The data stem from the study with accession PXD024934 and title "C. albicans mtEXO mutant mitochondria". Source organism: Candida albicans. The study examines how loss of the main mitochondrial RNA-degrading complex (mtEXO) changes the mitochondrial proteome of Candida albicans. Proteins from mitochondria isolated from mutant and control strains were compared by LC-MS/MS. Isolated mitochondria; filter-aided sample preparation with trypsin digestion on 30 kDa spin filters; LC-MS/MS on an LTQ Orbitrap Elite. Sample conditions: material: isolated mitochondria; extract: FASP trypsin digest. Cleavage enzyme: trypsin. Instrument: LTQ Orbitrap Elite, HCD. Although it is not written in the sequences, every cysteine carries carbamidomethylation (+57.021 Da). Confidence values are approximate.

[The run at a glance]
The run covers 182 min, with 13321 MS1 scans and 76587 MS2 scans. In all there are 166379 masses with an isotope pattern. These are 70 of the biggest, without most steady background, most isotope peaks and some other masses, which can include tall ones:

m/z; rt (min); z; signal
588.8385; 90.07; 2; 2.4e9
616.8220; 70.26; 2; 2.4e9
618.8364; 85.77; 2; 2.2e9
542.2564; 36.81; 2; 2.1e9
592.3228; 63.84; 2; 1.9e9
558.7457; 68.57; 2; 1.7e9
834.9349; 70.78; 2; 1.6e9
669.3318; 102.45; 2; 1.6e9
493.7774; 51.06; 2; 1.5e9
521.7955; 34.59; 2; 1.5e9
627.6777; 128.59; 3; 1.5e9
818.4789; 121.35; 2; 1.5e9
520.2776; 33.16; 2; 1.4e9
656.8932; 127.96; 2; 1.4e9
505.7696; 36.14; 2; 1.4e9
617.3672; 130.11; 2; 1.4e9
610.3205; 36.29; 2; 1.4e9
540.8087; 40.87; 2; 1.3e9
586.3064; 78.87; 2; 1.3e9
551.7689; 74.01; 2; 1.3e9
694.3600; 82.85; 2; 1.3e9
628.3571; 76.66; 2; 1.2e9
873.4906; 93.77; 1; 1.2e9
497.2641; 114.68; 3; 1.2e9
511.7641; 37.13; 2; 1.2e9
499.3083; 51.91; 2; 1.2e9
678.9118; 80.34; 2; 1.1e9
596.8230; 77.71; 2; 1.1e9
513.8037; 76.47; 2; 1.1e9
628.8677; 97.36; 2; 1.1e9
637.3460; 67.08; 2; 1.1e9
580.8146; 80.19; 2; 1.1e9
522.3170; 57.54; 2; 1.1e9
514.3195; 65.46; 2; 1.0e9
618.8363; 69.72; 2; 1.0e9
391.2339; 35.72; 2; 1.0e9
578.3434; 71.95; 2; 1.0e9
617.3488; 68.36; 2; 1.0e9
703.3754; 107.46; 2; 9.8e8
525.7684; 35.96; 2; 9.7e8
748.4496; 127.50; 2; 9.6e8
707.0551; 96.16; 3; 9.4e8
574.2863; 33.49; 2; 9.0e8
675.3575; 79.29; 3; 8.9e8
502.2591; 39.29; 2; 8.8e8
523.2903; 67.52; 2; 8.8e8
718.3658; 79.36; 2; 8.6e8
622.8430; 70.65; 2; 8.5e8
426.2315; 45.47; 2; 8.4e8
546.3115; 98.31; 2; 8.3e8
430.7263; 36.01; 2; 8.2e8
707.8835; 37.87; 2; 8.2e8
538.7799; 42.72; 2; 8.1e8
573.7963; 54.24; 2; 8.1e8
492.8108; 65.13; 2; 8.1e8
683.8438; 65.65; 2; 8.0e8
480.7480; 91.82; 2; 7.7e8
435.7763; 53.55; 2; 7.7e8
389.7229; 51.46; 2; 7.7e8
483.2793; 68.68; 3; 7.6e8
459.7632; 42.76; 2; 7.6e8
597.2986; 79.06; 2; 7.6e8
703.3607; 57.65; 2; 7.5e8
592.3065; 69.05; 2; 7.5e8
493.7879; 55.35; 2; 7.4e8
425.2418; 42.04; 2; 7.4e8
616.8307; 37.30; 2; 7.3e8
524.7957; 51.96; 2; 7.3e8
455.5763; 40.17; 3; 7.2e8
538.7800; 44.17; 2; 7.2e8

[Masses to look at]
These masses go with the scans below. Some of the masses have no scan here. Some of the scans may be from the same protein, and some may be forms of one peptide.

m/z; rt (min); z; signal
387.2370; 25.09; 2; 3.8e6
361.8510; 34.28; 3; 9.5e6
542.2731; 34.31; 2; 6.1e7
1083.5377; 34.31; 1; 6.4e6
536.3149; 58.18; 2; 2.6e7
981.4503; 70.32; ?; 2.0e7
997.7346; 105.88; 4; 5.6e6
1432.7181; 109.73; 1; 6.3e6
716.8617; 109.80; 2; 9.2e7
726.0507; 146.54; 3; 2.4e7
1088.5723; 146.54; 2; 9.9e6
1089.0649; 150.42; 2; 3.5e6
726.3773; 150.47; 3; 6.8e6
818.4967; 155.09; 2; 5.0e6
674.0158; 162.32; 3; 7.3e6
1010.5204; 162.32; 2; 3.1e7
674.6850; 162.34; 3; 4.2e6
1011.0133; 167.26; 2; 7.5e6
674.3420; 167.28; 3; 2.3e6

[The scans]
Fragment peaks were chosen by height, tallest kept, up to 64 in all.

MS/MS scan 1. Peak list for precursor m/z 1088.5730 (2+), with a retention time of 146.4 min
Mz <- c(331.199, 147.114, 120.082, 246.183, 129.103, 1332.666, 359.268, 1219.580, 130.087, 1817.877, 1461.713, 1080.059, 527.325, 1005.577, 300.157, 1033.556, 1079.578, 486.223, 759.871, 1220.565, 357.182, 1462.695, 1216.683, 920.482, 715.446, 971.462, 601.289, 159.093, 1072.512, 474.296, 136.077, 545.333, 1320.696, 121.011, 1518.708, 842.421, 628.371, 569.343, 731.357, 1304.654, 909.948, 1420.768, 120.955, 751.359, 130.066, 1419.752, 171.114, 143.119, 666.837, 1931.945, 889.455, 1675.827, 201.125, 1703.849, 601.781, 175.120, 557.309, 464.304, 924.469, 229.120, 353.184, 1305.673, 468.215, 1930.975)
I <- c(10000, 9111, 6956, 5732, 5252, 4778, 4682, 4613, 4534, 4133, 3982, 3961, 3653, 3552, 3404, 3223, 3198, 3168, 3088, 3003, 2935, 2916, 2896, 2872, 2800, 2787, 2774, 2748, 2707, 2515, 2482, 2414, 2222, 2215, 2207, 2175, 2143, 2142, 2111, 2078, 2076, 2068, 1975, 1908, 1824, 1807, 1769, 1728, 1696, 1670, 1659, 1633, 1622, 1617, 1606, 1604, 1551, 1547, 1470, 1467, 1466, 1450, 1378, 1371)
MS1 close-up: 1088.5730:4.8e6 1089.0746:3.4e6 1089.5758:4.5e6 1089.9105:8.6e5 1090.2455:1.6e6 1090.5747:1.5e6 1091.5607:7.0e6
Assignment: RAESLNGNETFIEGLADLVK
Assignment confidence: 0.99
From: Ferrochelatase (HEM15, Q59U72)
Assignments: 147.114 -> y1; 120.082 -> immonium F; 246.183 -> y2; 129.103 -> y1-H2O; 1332.666 -> b12; 359.268 -> y3; 1219.580 -> b11; 130.087 -> y1-NH3; 1817.877 -> b17; 1461.713 -> b13; 1080.059 -> precursor-NH3²⁺; 527.325 -> y5-H2O; 300.157 -> internal-IEG; 1079.578 -> precursor-H2O²⁺; 759.871 -> b14²⁺; 357.182 -> internal-GLAD; 715.446 -> y7; 971.462 -> b9; 601.289 -> b11-H2O²⁺; 1072.512 -> b10; 474.296 -> y4; 545.333 -> y5; 842.421 -> b8; 731.357 -> b13²⁺; 751.359 -> b14-NH3²⁺; 171.114 -> internal-GL; 143.119 -> internal-GL-CO; 666.837 -> b12²⁺; 201.125 -> internal-SL; 601.781 -> b11-NH3²⁺; 557.309 -> b5; 229.120 -> internal-DL; 1930.975 -> b18

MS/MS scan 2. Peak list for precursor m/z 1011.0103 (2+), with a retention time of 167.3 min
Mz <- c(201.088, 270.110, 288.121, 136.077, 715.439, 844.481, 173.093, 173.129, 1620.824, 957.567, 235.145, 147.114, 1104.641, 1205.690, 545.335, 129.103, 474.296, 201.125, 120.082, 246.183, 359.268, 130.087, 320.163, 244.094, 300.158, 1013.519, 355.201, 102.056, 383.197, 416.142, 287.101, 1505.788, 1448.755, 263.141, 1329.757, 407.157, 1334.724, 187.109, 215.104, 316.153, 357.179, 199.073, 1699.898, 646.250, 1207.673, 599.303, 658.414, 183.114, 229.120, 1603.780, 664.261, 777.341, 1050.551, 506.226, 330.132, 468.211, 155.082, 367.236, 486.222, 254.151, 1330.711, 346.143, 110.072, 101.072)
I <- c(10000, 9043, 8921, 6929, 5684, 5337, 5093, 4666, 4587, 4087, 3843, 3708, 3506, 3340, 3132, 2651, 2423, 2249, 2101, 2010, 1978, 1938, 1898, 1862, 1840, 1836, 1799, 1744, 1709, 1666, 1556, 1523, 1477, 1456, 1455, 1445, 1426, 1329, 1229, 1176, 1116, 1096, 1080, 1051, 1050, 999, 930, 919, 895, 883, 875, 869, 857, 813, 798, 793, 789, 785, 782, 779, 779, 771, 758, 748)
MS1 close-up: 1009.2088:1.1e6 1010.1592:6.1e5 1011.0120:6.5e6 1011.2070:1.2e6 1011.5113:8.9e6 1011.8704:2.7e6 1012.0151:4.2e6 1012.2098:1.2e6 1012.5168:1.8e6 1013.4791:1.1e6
Against scan 1, the neutral mass is about 155.13 Da lighter. The peaks in common include scan 1's y1, y2, y3, y4, y5 and y7.
Assignment: AESLN[+0.9840]GNETFIEGLADLVK
Assignment confidence: 0.99
From: Ferrochelatase (HEM15, Q59U72)
Assignments: 201.088 -> b2; 270.110 -> b3-H2O; 288.121 -> b3; 715.439 -> y7; 844.481 -> y8; 173.093 -> a2; 173.129 -> internal-SL-CO; 1620.824 -> y15; 957.567 -> y9; 147.114 -> y1; 1104.641 -> y10; 1205.690 -> y11; 545.335 -> y5; 129.103 -> y1-H2O; 474.296 -> y4; 201.125 -> internal-SL; 120.082 -> immonium F; 246.183 -> y2; 359.268 -> y3; 130.087 -> y1-NH3; 244.094 -> internal-NE; 300.158 -> internal-IEG; 102.056 -> immonium E; 383.197 -> b4-H2O; 416.142 -> internal-N[+0.9840]GNE; 287.101 -> internal-N[+0.9840]GN; 1505.788 -> y14; 1334.724 -> y12; 316.153 -> internal-SLN[+0.9840]; 357.179 -> internal-GLAD; 658.414 -> y6; 183.114 -> internal-SL-H2O; 229.120 -> internal-LN[+0.9840]

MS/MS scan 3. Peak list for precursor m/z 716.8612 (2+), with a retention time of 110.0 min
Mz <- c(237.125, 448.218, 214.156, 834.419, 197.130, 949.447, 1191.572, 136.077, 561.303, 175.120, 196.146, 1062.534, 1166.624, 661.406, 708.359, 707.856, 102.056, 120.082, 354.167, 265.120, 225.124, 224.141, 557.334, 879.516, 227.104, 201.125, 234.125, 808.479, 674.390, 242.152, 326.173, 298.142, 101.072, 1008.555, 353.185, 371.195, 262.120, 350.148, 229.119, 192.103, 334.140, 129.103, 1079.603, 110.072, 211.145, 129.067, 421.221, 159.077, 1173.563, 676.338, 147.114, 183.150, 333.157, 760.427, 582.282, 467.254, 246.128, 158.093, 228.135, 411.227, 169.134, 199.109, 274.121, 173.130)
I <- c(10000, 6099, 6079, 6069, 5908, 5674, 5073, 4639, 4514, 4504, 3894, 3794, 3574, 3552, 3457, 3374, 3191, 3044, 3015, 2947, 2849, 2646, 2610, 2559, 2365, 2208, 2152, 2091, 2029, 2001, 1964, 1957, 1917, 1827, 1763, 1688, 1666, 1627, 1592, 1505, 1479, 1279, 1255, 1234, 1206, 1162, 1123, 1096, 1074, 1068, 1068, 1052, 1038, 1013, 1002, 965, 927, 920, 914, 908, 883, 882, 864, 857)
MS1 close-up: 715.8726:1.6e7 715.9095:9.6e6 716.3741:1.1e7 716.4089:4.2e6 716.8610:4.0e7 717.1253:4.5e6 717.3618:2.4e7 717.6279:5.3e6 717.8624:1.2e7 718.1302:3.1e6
Assignment: QLELDCILGSER
Assignment confidence: 0.99
From: Ferrochelatase (HEM15, Q59U72)
Assignments: 448.218 -> y4; 214.156 -> a2; 834.419 -> y7; 949.447 -> y8; 1191.572 -> y10; 561.303 -> y5; 175.120 -> y1; 1062.534 -> y9; 708.359 -> precursor-H2O²⁺ iso1; 707.856 -> precursor-H2O²⁺; 102.056 -> immonium E; 354.167 -> b3-NH3; 225.124 -> b2-NH3; 224.141 -> b2-H2O; 201.125 -> internal-LD-CO; 674.390 -> y6; 242.152 -> b2; 101.072 -> a1; 353.185 -> b3-H2O; 371.195 -> b3; 229.119 -> internal-LD; 1173.563 -> y10-H2O; 582.282 -> b5-NH3; 467.254 -> b4-NH3; 246.128 -> internal-CI-CO; 158.093 -> y1-NH3; 274.121 -> internal-CI

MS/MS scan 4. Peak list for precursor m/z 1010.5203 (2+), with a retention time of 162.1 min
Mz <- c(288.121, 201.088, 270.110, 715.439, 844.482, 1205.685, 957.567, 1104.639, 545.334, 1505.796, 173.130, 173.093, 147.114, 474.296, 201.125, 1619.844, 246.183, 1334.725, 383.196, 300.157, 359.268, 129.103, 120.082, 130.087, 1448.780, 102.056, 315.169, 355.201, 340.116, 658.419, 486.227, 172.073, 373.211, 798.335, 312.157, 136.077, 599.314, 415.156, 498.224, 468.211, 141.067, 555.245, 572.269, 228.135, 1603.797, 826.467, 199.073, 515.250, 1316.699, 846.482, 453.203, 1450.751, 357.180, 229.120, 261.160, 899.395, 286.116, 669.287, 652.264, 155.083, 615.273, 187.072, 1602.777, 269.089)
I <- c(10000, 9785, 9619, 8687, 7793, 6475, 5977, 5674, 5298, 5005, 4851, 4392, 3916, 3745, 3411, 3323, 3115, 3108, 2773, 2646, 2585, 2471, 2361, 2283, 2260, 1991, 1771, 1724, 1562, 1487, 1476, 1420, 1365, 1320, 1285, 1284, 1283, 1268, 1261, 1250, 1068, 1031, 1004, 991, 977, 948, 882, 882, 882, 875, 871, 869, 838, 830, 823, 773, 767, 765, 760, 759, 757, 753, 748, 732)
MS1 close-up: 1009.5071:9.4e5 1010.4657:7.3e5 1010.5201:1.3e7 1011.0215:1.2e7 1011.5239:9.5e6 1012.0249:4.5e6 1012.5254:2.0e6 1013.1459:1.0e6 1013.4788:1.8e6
Against scan 2, the neutral mass is about 0.98 Da lighter. The peaks in common include scan 2's y6, y7, y8, y9, y10, y11, y12 and y14. Moved by the same mass: that scan's y15 to 1619.844.
Assignment: AESLNGNETFIEGLADLVK
Assignment confidence: 0.99
From: Ferrochelatase (HEM15, Q59U72)
Assignments: 288.121 -> b3; 201.088 -> b2; 270.110 -> b3-H2O; 715.439 -> y7; 844.482 -> y8; 1205.685 -> y11; 957.567 -> y9; 1104.639 -> y10; 545.334 -> y5; 1505.796 -> y14; 173.130 -> internal-SL-CO; 173.093 -> a2; 147.114 -> y1; 474.296 -> y4; 201.125 -> internal-SL; 1619.844 -> y15; 246.183 -> y2; 1334.725 -> y12; 383.196 -> b4-H2O; 300.157 -> internal-IEG; 359.268 -> y3; 129.103 -> y1-H2O; 120.082 -> immonium F; 130.087 -> y1-NH3; 1448.780 -> y13; 102.056 -> immonium E; 315.169 -> internal-SLN; 658.419 -> y6; 172.073 -> internal-NG; 798.335 -> b8-NH3; 498.224 -> b5-NH3; 555.245 -> b6-NH3; 572.269 -> b6; 228.135 -> internal-LN; 826.467 -> y8-H2O; 515.250 -> b5; 357.180 -> internal-GLAD; 229.120 -> internal-DL; 261.160 -> internal-FI; 286.116 -> internal-NGN; 669.287 -> b7-NH3; 187.072 -> internal-EG

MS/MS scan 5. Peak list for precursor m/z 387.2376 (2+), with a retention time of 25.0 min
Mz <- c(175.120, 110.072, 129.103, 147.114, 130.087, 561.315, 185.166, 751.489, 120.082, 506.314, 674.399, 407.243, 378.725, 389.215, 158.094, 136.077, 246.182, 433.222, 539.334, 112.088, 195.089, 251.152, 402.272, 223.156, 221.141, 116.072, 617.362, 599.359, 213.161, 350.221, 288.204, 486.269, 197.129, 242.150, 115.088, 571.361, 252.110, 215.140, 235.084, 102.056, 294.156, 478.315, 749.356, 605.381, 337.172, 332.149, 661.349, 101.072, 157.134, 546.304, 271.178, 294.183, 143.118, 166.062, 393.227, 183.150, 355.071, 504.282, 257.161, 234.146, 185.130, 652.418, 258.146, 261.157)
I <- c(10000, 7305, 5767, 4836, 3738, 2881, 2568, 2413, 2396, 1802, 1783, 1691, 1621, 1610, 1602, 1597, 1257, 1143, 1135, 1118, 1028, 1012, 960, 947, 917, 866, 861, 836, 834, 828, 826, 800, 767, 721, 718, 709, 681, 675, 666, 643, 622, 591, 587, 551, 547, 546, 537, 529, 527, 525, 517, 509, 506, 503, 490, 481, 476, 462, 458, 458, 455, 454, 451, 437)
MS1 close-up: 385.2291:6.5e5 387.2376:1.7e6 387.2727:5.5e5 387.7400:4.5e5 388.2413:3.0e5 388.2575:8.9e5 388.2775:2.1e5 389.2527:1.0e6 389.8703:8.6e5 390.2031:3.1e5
Assignment: no confident match

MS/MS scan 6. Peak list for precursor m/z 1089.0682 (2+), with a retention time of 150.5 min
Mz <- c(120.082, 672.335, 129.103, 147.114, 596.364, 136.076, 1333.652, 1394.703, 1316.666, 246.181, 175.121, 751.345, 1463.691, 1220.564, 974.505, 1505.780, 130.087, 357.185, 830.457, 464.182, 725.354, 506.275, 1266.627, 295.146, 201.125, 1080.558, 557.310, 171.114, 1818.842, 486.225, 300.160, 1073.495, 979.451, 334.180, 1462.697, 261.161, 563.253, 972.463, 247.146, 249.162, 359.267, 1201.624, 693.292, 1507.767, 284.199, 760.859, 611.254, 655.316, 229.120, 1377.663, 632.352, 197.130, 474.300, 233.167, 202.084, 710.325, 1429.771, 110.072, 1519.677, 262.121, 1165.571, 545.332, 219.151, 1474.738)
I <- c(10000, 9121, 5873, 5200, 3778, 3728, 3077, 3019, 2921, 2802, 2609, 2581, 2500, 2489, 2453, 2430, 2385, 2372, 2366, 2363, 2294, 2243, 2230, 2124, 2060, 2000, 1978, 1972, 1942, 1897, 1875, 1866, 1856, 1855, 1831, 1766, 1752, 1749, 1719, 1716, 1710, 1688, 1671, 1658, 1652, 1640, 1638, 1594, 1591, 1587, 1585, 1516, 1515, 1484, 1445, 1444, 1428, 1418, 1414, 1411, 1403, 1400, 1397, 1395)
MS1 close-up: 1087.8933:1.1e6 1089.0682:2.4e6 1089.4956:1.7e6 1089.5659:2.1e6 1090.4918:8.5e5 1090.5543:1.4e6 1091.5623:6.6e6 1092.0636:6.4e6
Relative to scan 1, the neutral mass is about 0.99 Da heavier. Shared peaks include scan 1's b5, y1, y2, y3, y4 and y5. Shifted by that mass: scan 1's b9 to 972.463, b10 to 1073.495, b11 to 1220.564, b12 to 1333.652, b13 to 1462.697.
Assignment: RAESLN[+0.9840]GNETFIEGLADLVK
Assignment confidence: 0.99
From: Ferrochelatase (HEM15, Q59U72)
Assignments: 120.082 -> immonium F; 672.335 -> b6; 129.103 -> y1-H2O; 147.114 -> y1; 1333.652 -> b12; 246.181 -> y2; 751.345 -> b14-H2O²⁺; 1463.691 -> b13 iso1; 1220.564 -> b11; 1505.780 -> y14; 130.087 -> y1-NH3; 357.185 -> b3; 1080.558 -> precursor-NH3²⁺; 557.310 -> b5; 1818.842 -> b17; 300.160 -> internal-IEG; 1073.495 -> b10; 1462.697 -> b13; 972.463 -> b9; 359.267 -> y3; 655.316 -> b6-NH3; 474.300 -> y4; 1519.677 -> b14; 545.332 -> y5

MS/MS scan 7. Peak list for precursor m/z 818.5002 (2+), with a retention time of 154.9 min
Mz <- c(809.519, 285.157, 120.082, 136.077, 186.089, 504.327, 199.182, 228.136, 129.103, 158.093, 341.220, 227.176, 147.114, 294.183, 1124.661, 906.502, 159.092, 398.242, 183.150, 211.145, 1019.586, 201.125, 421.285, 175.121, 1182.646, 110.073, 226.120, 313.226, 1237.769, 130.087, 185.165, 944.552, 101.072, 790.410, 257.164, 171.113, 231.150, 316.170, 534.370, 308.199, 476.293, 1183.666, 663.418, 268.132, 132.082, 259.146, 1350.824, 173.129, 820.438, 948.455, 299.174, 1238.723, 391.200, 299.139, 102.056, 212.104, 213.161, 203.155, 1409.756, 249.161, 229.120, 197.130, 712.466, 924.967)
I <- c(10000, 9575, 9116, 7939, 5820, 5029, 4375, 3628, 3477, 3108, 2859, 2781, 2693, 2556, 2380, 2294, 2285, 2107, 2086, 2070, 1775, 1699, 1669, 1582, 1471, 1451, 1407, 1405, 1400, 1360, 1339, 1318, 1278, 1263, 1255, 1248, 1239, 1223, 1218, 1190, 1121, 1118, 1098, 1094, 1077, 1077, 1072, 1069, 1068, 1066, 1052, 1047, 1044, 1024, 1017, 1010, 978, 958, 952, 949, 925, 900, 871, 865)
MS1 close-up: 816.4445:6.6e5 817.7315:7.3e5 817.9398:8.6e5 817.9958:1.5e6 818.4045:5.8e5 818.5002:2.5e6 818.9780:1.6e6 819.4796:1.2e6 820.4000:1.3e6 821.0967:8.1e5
Assignment: unknown

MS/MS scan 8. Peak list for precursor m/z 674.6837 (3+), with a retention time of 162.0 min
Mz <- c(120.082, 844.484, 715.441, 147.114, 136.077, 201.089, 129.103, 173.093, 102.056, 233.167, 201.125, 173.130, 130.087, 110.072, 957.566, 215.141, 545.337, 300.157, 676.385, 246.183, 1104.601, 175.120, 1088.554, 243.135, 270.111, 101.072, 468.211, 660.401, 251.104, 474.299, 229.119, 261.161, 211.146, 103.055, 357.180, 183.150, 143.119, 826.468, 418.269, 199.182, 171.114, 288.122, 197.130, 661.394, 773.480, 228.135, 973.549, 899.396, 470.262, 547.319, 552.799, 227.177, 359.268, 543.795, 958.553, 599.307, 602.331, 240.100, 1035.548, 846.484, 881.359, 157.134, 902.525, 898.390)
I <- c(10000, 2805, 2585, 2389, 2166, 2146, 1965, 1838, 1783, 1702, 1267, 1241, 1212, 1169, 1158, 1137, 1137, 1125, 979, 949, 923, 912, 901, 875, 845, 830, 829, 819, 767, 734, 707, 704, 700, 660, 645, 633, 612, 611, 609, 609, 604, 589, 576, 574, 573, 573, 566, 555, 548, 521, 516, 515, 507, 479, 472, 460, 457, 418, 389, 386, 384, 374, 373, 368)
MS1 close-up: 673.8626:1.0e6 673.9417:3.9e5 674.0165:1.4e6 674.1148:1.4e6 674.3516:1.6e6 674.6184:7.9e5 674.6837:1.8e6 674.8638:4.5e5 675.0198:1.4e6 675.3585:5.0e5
Assignment: AESLNGNETFIEGLADLVK isolated at M+2
Assignment confidence: 0.90
Runners-up: AESLN[+0.9840]GNETFIEGLADLVK isolated at M+1 (0.05)
From: Ferrochelatase (HEM15, Q59U72)
Assignments, taking the likeliest candidate: 120.082 -> immonium F; 844.484 -> y8; 715.441 -> y7; 147.114 -> y1; 201.089 -> b2; 129.103 -> y1-H2O; 173.093 -> a2; 102.056 -> immonium E; 233.167 -> internal-FI-CO; 201.125 -> internal-SL; 173.130 -> internal-SL-CO; 130.087 -> y1-NH3; 957.566 -> y9; 215.141 -> internal-IE-CO; 545.337 -> y5; 300.157 -> internal-IEG; 246.183 -> y2; 243.135 -> internal-IE; 270.111 -> b3-H2O; 474.299 -> y4; 229.119 -> internal-DL; 261.161 -> internal-FI; 357.180 -> internal-GLAD; 143.119 -> internal-GL-CO; 826.468 -> y8-H2O; 171.114 -> internal-GL; 288.122 -> b3; 228.135 -> internal-LN; 899.396 -> b9-H2O iso1; 359.268 -> y3; 898.390 -> b9-H2O

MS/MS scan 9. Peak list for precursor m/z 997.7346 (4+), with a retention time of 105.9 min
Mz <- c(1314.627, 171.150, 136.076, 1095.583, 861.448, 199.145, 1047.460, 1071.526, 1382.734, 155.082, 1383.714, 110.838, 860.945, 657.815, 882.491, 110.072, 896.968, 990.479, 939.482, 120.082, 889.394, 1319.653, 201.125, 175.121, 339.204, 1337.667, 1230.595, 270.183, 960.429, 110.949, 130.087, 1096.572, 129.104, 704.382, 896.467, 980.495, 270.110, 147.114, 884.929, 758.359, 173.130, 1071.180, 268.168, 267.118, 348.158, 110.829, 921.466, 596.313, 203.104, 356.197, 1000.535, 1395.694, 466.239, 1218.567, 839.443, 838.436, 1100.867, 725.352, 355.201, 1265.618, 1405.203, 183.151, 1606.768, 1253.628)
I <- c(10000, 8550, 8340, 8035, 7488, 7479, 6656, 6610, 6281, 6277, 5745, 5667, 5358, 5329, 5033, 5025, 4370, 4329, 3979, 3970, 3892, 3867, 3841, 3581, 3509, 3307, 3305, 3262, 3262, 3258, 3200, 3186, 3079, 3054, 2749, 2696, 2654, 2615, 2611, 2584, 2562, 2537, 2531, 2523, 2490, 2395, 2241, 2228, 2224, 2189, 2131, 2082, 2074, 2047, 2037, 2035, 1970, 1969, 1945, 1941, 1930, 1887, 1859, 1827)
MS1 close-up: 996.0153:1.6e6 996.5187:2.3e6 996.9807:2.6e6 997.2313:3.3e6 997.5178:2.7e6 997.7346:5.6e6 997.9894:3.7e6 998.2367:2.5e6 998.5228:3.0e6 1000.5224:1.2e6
Assignment: VVATSDNSPFCGISNESEHIYGIQFHPEVTHTVQGK isolated at M+3
Assignment confidence: 0.35
Runners-up: VVATSDNSPFCGISN[+0.9840]ESEHIYGIQFHPEVTHTVQGK isolated at M+2 (0.15)
From: GMP synthase [glutamine-hydrolyzing] (GUA1, Q5APF2), if the peptide is right
Assignments, taking the likeliest candidate: 171.150 -> a2; 136.076 -> immonium Y; 1095.583 -> y10; 199.145 -> b2; 110.072 -> immonium H; 120.082 -> immonium F; 270.183 -> b3; 130.087 -> y1-NH3; 129.104 -> y1-H2O; 147.114 -> y1; 1071.180 -> y28³⁺; 1395.694 -> y25-NH3²⁺; 466.239 -> internal-HTVQ; 1218.567 -> b33³⁺; 839.443 -> y15²⁺

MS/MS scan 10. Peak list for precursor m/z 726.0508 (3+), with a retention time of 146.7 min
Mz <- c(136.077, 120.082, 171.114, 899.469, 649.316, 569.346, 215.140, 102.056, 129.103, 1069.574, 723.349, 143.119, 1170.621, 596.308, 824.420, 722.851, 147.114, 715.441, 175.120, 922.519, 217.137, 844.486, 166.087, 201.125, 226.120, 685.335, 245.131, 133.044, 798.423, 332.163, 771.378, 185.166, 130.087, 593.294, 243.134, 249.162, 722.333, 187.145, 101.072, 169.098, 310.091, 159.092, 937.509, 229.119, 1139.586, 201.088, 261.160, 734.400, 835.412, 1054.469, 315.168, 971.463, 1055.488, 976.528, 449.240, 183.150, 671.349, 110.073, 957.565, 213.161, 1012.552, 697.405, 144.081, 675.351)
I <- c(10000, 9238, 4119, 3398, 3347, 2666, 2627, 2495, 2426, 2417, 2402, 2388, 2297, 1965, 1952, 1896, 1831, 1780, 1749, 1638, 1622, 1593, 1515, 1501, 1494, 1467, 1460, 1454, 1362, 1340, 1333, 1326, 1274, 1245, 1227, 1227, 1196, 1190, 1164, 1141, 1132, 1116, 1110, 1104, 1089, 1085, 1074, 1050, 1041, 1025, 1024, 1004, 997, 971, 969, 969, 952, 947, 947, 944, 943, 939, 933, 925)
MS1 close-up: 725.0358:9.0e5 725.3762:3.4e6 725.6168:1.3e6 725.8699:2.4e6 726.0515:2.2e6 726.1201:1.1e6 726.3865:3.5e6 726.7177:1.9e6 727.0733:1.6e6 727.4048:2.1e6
Same neutral mass as scan 1, at another charge and at about the same time. The peaks in common include that scan's b9, y1 and y7.
Assignment: RAESLNGNETFIEGLADLVK
Assignment confidence: 0.90
From: Ferrochelatase (HEM15, Q59U72)
Assignments: 120.082 -> immonium F; 102.056 -> immonium E; 129.103 -> y1-H2O; 723.349 -> b13-NH3²⁺ iso1; 722.851 -> b13-NH3²⁺; 147.114 -> y1; 715.441 -> y7; 844.486 -> y8; 130.087 -> y1-NH3; 971.463 -> b9; 1055.488 -> b10-NH3; 671.349 -> b6; 957.565 -> y9

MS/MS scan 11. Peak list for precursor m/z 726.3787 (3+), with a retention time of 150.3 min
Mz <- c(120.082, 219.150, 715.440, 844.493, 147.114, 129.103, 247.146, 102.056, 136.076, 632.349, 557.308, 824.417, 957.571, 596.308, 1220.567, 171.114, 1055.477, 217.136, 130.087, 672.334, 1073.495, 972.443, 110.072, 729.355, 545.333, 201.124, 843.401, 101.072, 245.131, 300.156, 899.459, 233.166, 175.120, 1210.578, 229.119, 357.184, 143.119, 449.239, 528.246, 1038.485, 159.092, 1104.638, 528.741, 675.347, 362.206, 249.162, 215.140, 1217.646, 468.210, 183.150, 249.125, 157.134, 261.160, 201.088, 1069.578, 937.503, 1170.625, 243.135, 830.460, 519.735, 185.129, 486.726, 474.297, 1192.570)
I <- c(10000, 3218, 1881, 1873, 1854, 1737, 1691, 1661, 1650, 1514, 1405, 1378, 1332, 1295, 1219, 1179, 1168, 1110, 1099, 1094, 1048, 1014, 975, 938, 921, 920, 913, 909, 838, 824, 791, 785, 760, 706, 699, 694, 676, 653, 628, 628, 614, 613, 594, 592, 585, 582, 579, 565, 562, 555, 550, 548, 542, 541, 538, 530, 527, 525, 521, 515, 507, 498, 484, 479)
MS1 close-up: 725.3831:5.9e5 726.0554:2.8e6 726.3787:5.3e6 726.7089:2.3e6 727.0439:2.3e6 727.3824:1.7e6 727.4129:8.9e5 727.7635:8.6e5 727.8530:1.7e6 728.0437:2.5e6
Same neutral mass as scan 6, at another charge and at about the same time. Shared peaks include that scan's b5, b6, b9, b10, b11, y1, y4 and y5.
Assignment: RAESLN[+0.9840]GNETFIEGLADLVK
Assignment confidence: 0.99
From: Ferrochelatase (HEM15, Q59U72)
Assignments: 120.082 -> immonium F; 715.440 -> y7; 844.493 -> y8; 147.114 -> y1; 129.103 -> y1-H2O; 102.056 -> immonium E; 557.308 -> b5; 957.571 -> y9; 1220.567 -> b11; 171.114 -> internal-GL; 1055.477 -> b10-H2O; 130.087 -> y1-NH3; 672.334 -> b6; 1073.495 -> b10; 972.443 -> b9; 729.355 -> b7; 545.333 -> y5; 201.124 -> internal-SL; 843.401 -> b8; 300.156 -> internal-IEG; 233.166 -> internal-FI-CO; 229.119 -> internal-LN[+0.9840]; 143.119 -> internal-GL-CO; 528.246 -> b10-H2O²⁺; 1104.638 -> y10; 528.741 -> b10-NH3²⁺; 215.140 -> internal-IE-CO; 249.125 -> internal-TF; 157.134 -> internal-LA-CO; 261.160 -> internal-FI; 201.088 -> internal-AE; 243.135 -> internal-IE; 185.129 -> internal-LA; 486.726 -> b9²⁺; 474.297 -> y4; 1192.570 -> a11

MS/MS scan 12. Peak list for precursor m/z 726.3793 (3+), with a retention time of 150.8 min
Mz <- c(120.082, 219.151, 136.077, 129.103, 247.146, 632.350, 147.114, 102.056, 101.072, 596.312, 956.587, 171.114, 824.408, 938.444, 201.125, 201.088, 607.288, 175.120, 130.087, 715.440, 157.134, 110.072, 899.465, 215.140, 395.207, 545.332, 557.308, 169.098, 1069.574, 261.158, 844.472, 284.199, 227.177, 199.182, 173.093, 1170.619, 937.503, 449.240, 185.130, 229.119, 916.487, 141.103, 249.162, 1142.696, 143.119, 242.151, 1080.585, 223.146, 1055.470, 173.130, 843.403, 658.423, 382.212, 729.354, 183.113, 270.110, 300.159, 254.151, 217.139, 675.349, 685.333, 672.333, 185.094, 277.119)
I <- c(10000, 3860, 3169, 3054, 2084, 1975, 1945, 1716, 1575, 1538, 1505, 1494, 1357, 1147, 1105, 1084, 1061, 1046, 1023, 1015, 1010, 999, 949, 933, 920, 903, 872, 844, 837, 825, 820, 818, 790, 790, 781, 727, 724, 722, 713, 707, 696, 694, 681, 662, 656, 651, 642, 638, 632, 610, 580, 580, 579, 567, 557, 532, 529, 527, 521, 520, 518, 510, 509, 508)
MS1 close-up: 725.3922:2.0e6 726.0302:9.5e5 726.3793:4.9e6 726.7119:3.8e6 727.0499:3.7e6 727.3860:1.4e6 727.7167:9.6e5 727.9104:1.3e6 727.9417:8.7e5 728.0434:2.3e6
The same precursor as scan 11. Shared peaks include scan 11's b5, b6, b7, b8, y1, y5 and y7.
Assignment: RAESLN[+0.9840]GNETFIEGLADLVK
Assignment confidence: 0.90
From: Ferrochelatase (HEM15, Q59U72)
Assignments: 120.082 -> immonium F; 129.103 -> y1-H2O; 147.114 -> y1; 102.056 -> immonium E; 130.087 -> y1-NH3; 715.440 -> y7; 545.332 -> y5; 557.308 -> b5; 844.472 -> y8; 242.151 -> internal-GLA; 1055.470 -> b10-H2O; 843.403 -> b8; 658.423 -> y6; 729.354 -> b7; 300.159 -> internal-IEG; 672.333 -> b6

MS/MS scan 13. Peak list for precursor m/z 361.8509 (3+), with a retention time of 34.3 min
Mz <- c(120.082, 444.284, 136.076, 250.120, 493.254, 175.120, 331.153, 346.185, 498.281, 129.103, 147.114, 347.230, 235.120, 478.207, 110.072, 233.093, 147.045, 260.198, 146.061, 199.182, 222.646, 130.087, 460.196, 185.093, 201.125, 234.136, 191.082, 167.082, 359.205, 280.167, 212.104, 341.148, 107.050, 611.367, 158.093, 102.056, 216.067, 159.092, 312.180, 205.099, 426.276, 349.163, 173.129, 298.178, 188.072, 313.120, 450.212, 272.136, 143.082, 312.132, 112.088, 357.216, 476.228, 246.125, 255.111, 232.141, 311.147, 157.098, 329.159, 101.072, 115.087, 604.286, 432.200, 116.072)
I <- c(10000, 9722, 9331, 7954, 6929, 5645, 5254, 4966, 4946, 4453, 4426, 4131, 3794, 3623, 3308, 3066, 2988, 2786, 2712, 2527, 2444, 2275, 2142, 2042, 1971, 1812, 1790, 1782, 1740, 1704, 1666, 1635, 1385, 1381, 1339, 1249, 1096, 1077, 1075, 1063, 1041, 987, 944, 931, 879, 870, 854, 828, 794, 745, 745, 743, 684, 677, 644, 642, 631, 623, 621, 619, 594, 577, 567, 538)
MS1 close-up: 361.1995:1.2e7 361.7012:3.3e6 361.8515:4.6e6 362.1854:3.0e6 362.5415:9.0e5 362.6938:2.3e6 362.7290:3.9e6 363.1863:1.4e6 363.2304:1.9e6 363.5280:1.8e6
Assignment: HPNEIFGNR
Assignment confidence: 0.99
From: Ferrochelatase (HEM15, Q59U72)
Assignments: 120.082 -> immonium F; 493.254 -> y4; 175.120 -> y1; 331.153 -> b3-H2O; 346.185 -> y3; 235.120 -> b2; 478.207 -> b4; 110.072 -> immonium H; 460.196 -> b4-H2O; 341.148 -> internal-PNE; 158.093 -> y1-NH3; 102.056 -> immonium E; 349.163 -> b3; 450.212 -> a4; 272.136 -> y2-NH3; 112.088 -> immonium R-NH3; 476.228 -> y4-NH3; 329.159 -> y3-NH3

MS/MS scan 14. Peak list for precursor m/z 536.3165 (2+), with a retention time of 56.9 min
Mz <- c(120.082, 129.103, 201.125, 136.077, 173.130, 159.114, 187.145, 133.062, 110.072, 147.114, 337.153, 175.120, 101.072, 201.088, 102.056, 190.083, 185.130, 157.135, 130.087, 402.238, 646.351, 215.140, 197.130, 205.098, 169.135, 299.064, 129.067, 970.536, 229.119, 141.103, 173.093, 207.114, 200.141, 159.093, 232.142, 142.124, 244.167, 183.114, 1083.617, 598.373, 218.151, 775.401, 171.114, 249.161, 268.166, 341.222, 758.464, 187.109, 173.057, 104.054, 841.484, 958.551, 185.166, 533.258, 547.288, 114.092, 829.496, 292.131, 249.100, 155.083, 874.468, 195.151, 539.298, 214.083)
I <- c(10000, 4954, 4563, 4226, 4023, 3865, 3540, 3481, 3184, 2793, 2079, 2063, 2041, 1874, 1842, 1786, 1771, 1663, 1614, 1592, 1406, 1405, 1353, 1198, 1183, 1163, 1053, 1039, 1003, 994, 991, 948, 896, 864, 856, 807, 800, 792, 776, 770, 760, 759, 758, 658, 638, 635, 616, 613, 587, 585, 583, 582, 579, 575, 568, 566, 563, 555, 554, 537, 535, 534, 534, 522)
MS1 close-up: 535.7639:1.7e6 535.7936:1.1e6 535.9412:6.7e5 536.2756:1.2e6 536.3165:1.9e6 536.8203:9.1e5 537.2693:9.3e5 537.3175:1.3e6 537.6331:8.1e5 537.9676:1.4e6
Assignment: IAELSWKPK
Assignment confidence: 0.90
From: GMP synthase [glutamine-hydrolyzing] (GUA1, Q5APF2)
Assignments: 129.103 -> y1-H2O; 147.114 -> y1; 102.056 -> immonium E; 185.130 -> b2; 157.135 -> a2; 130.087 -> y1-NH3; 159.093 -> immonium W; 244.167 -> y2; 758.464 -> y6

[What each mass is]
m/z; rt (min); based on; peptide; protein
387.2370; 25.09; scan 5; unassigned; -
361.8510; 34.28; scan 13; HPNEIFGNR; HEM15
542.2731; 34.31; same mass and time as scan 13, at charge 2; HPNEIFGNR; HEM15
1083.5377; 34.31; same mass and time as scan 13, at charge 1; HPNEIFGNR; HEM15
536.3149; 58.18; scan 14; IAELSWKPK; GUA1
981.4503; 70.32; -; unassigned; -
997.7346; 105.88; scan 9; VVATSDNSPFCGISNESEHIYGIQFHPEVTHTVQGK isolated at M+3 (only a guess); GUA1, if the peptide is right
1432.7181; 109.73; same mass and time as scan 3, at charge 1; QLELDCILGSER; HEM15
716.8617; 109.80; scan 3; QLELDCILGSER; HEM15
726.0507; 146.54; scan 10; RAESLNGNETFIEGLADLVK; HEM15
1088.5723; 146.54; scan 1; RAESLNGNETFIEGLADLVK; HEM15
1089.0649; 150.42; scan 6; RAESLN[+0.9840]GNETFIEGLADLVK; HEM15
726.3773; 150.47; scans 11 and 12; RAESLN[+0.9840]GNETFIEGLADLVK; HEM15
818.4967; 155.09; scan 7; unassigned; -
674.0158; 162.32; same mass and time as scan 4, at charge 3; AESLNGNETFIEGLADLVK; HEM15
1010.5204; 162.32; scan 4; AESLNGNETFIEGLADLVK; HEM15
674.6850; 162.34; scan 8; AESLNGNETFIEGLADLVK isolated at M+2; HEM15
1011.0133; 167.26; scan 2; AESLN[+0.9840]GNETFIEGLADLVK; HEM15
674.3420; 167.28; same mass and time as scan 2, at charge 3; AESLN[+0.9840]GNETFIEGLADLVK; HEM15

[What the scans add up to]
- Scans 1, 2, 3, 4, 6, 8, 10, 11, 12 and 13: 4 peptides of Ferrochelatase (HEM15, Q59U72). These scans cover residues 327-346, 358-369 and 376-384 of its 386 residues.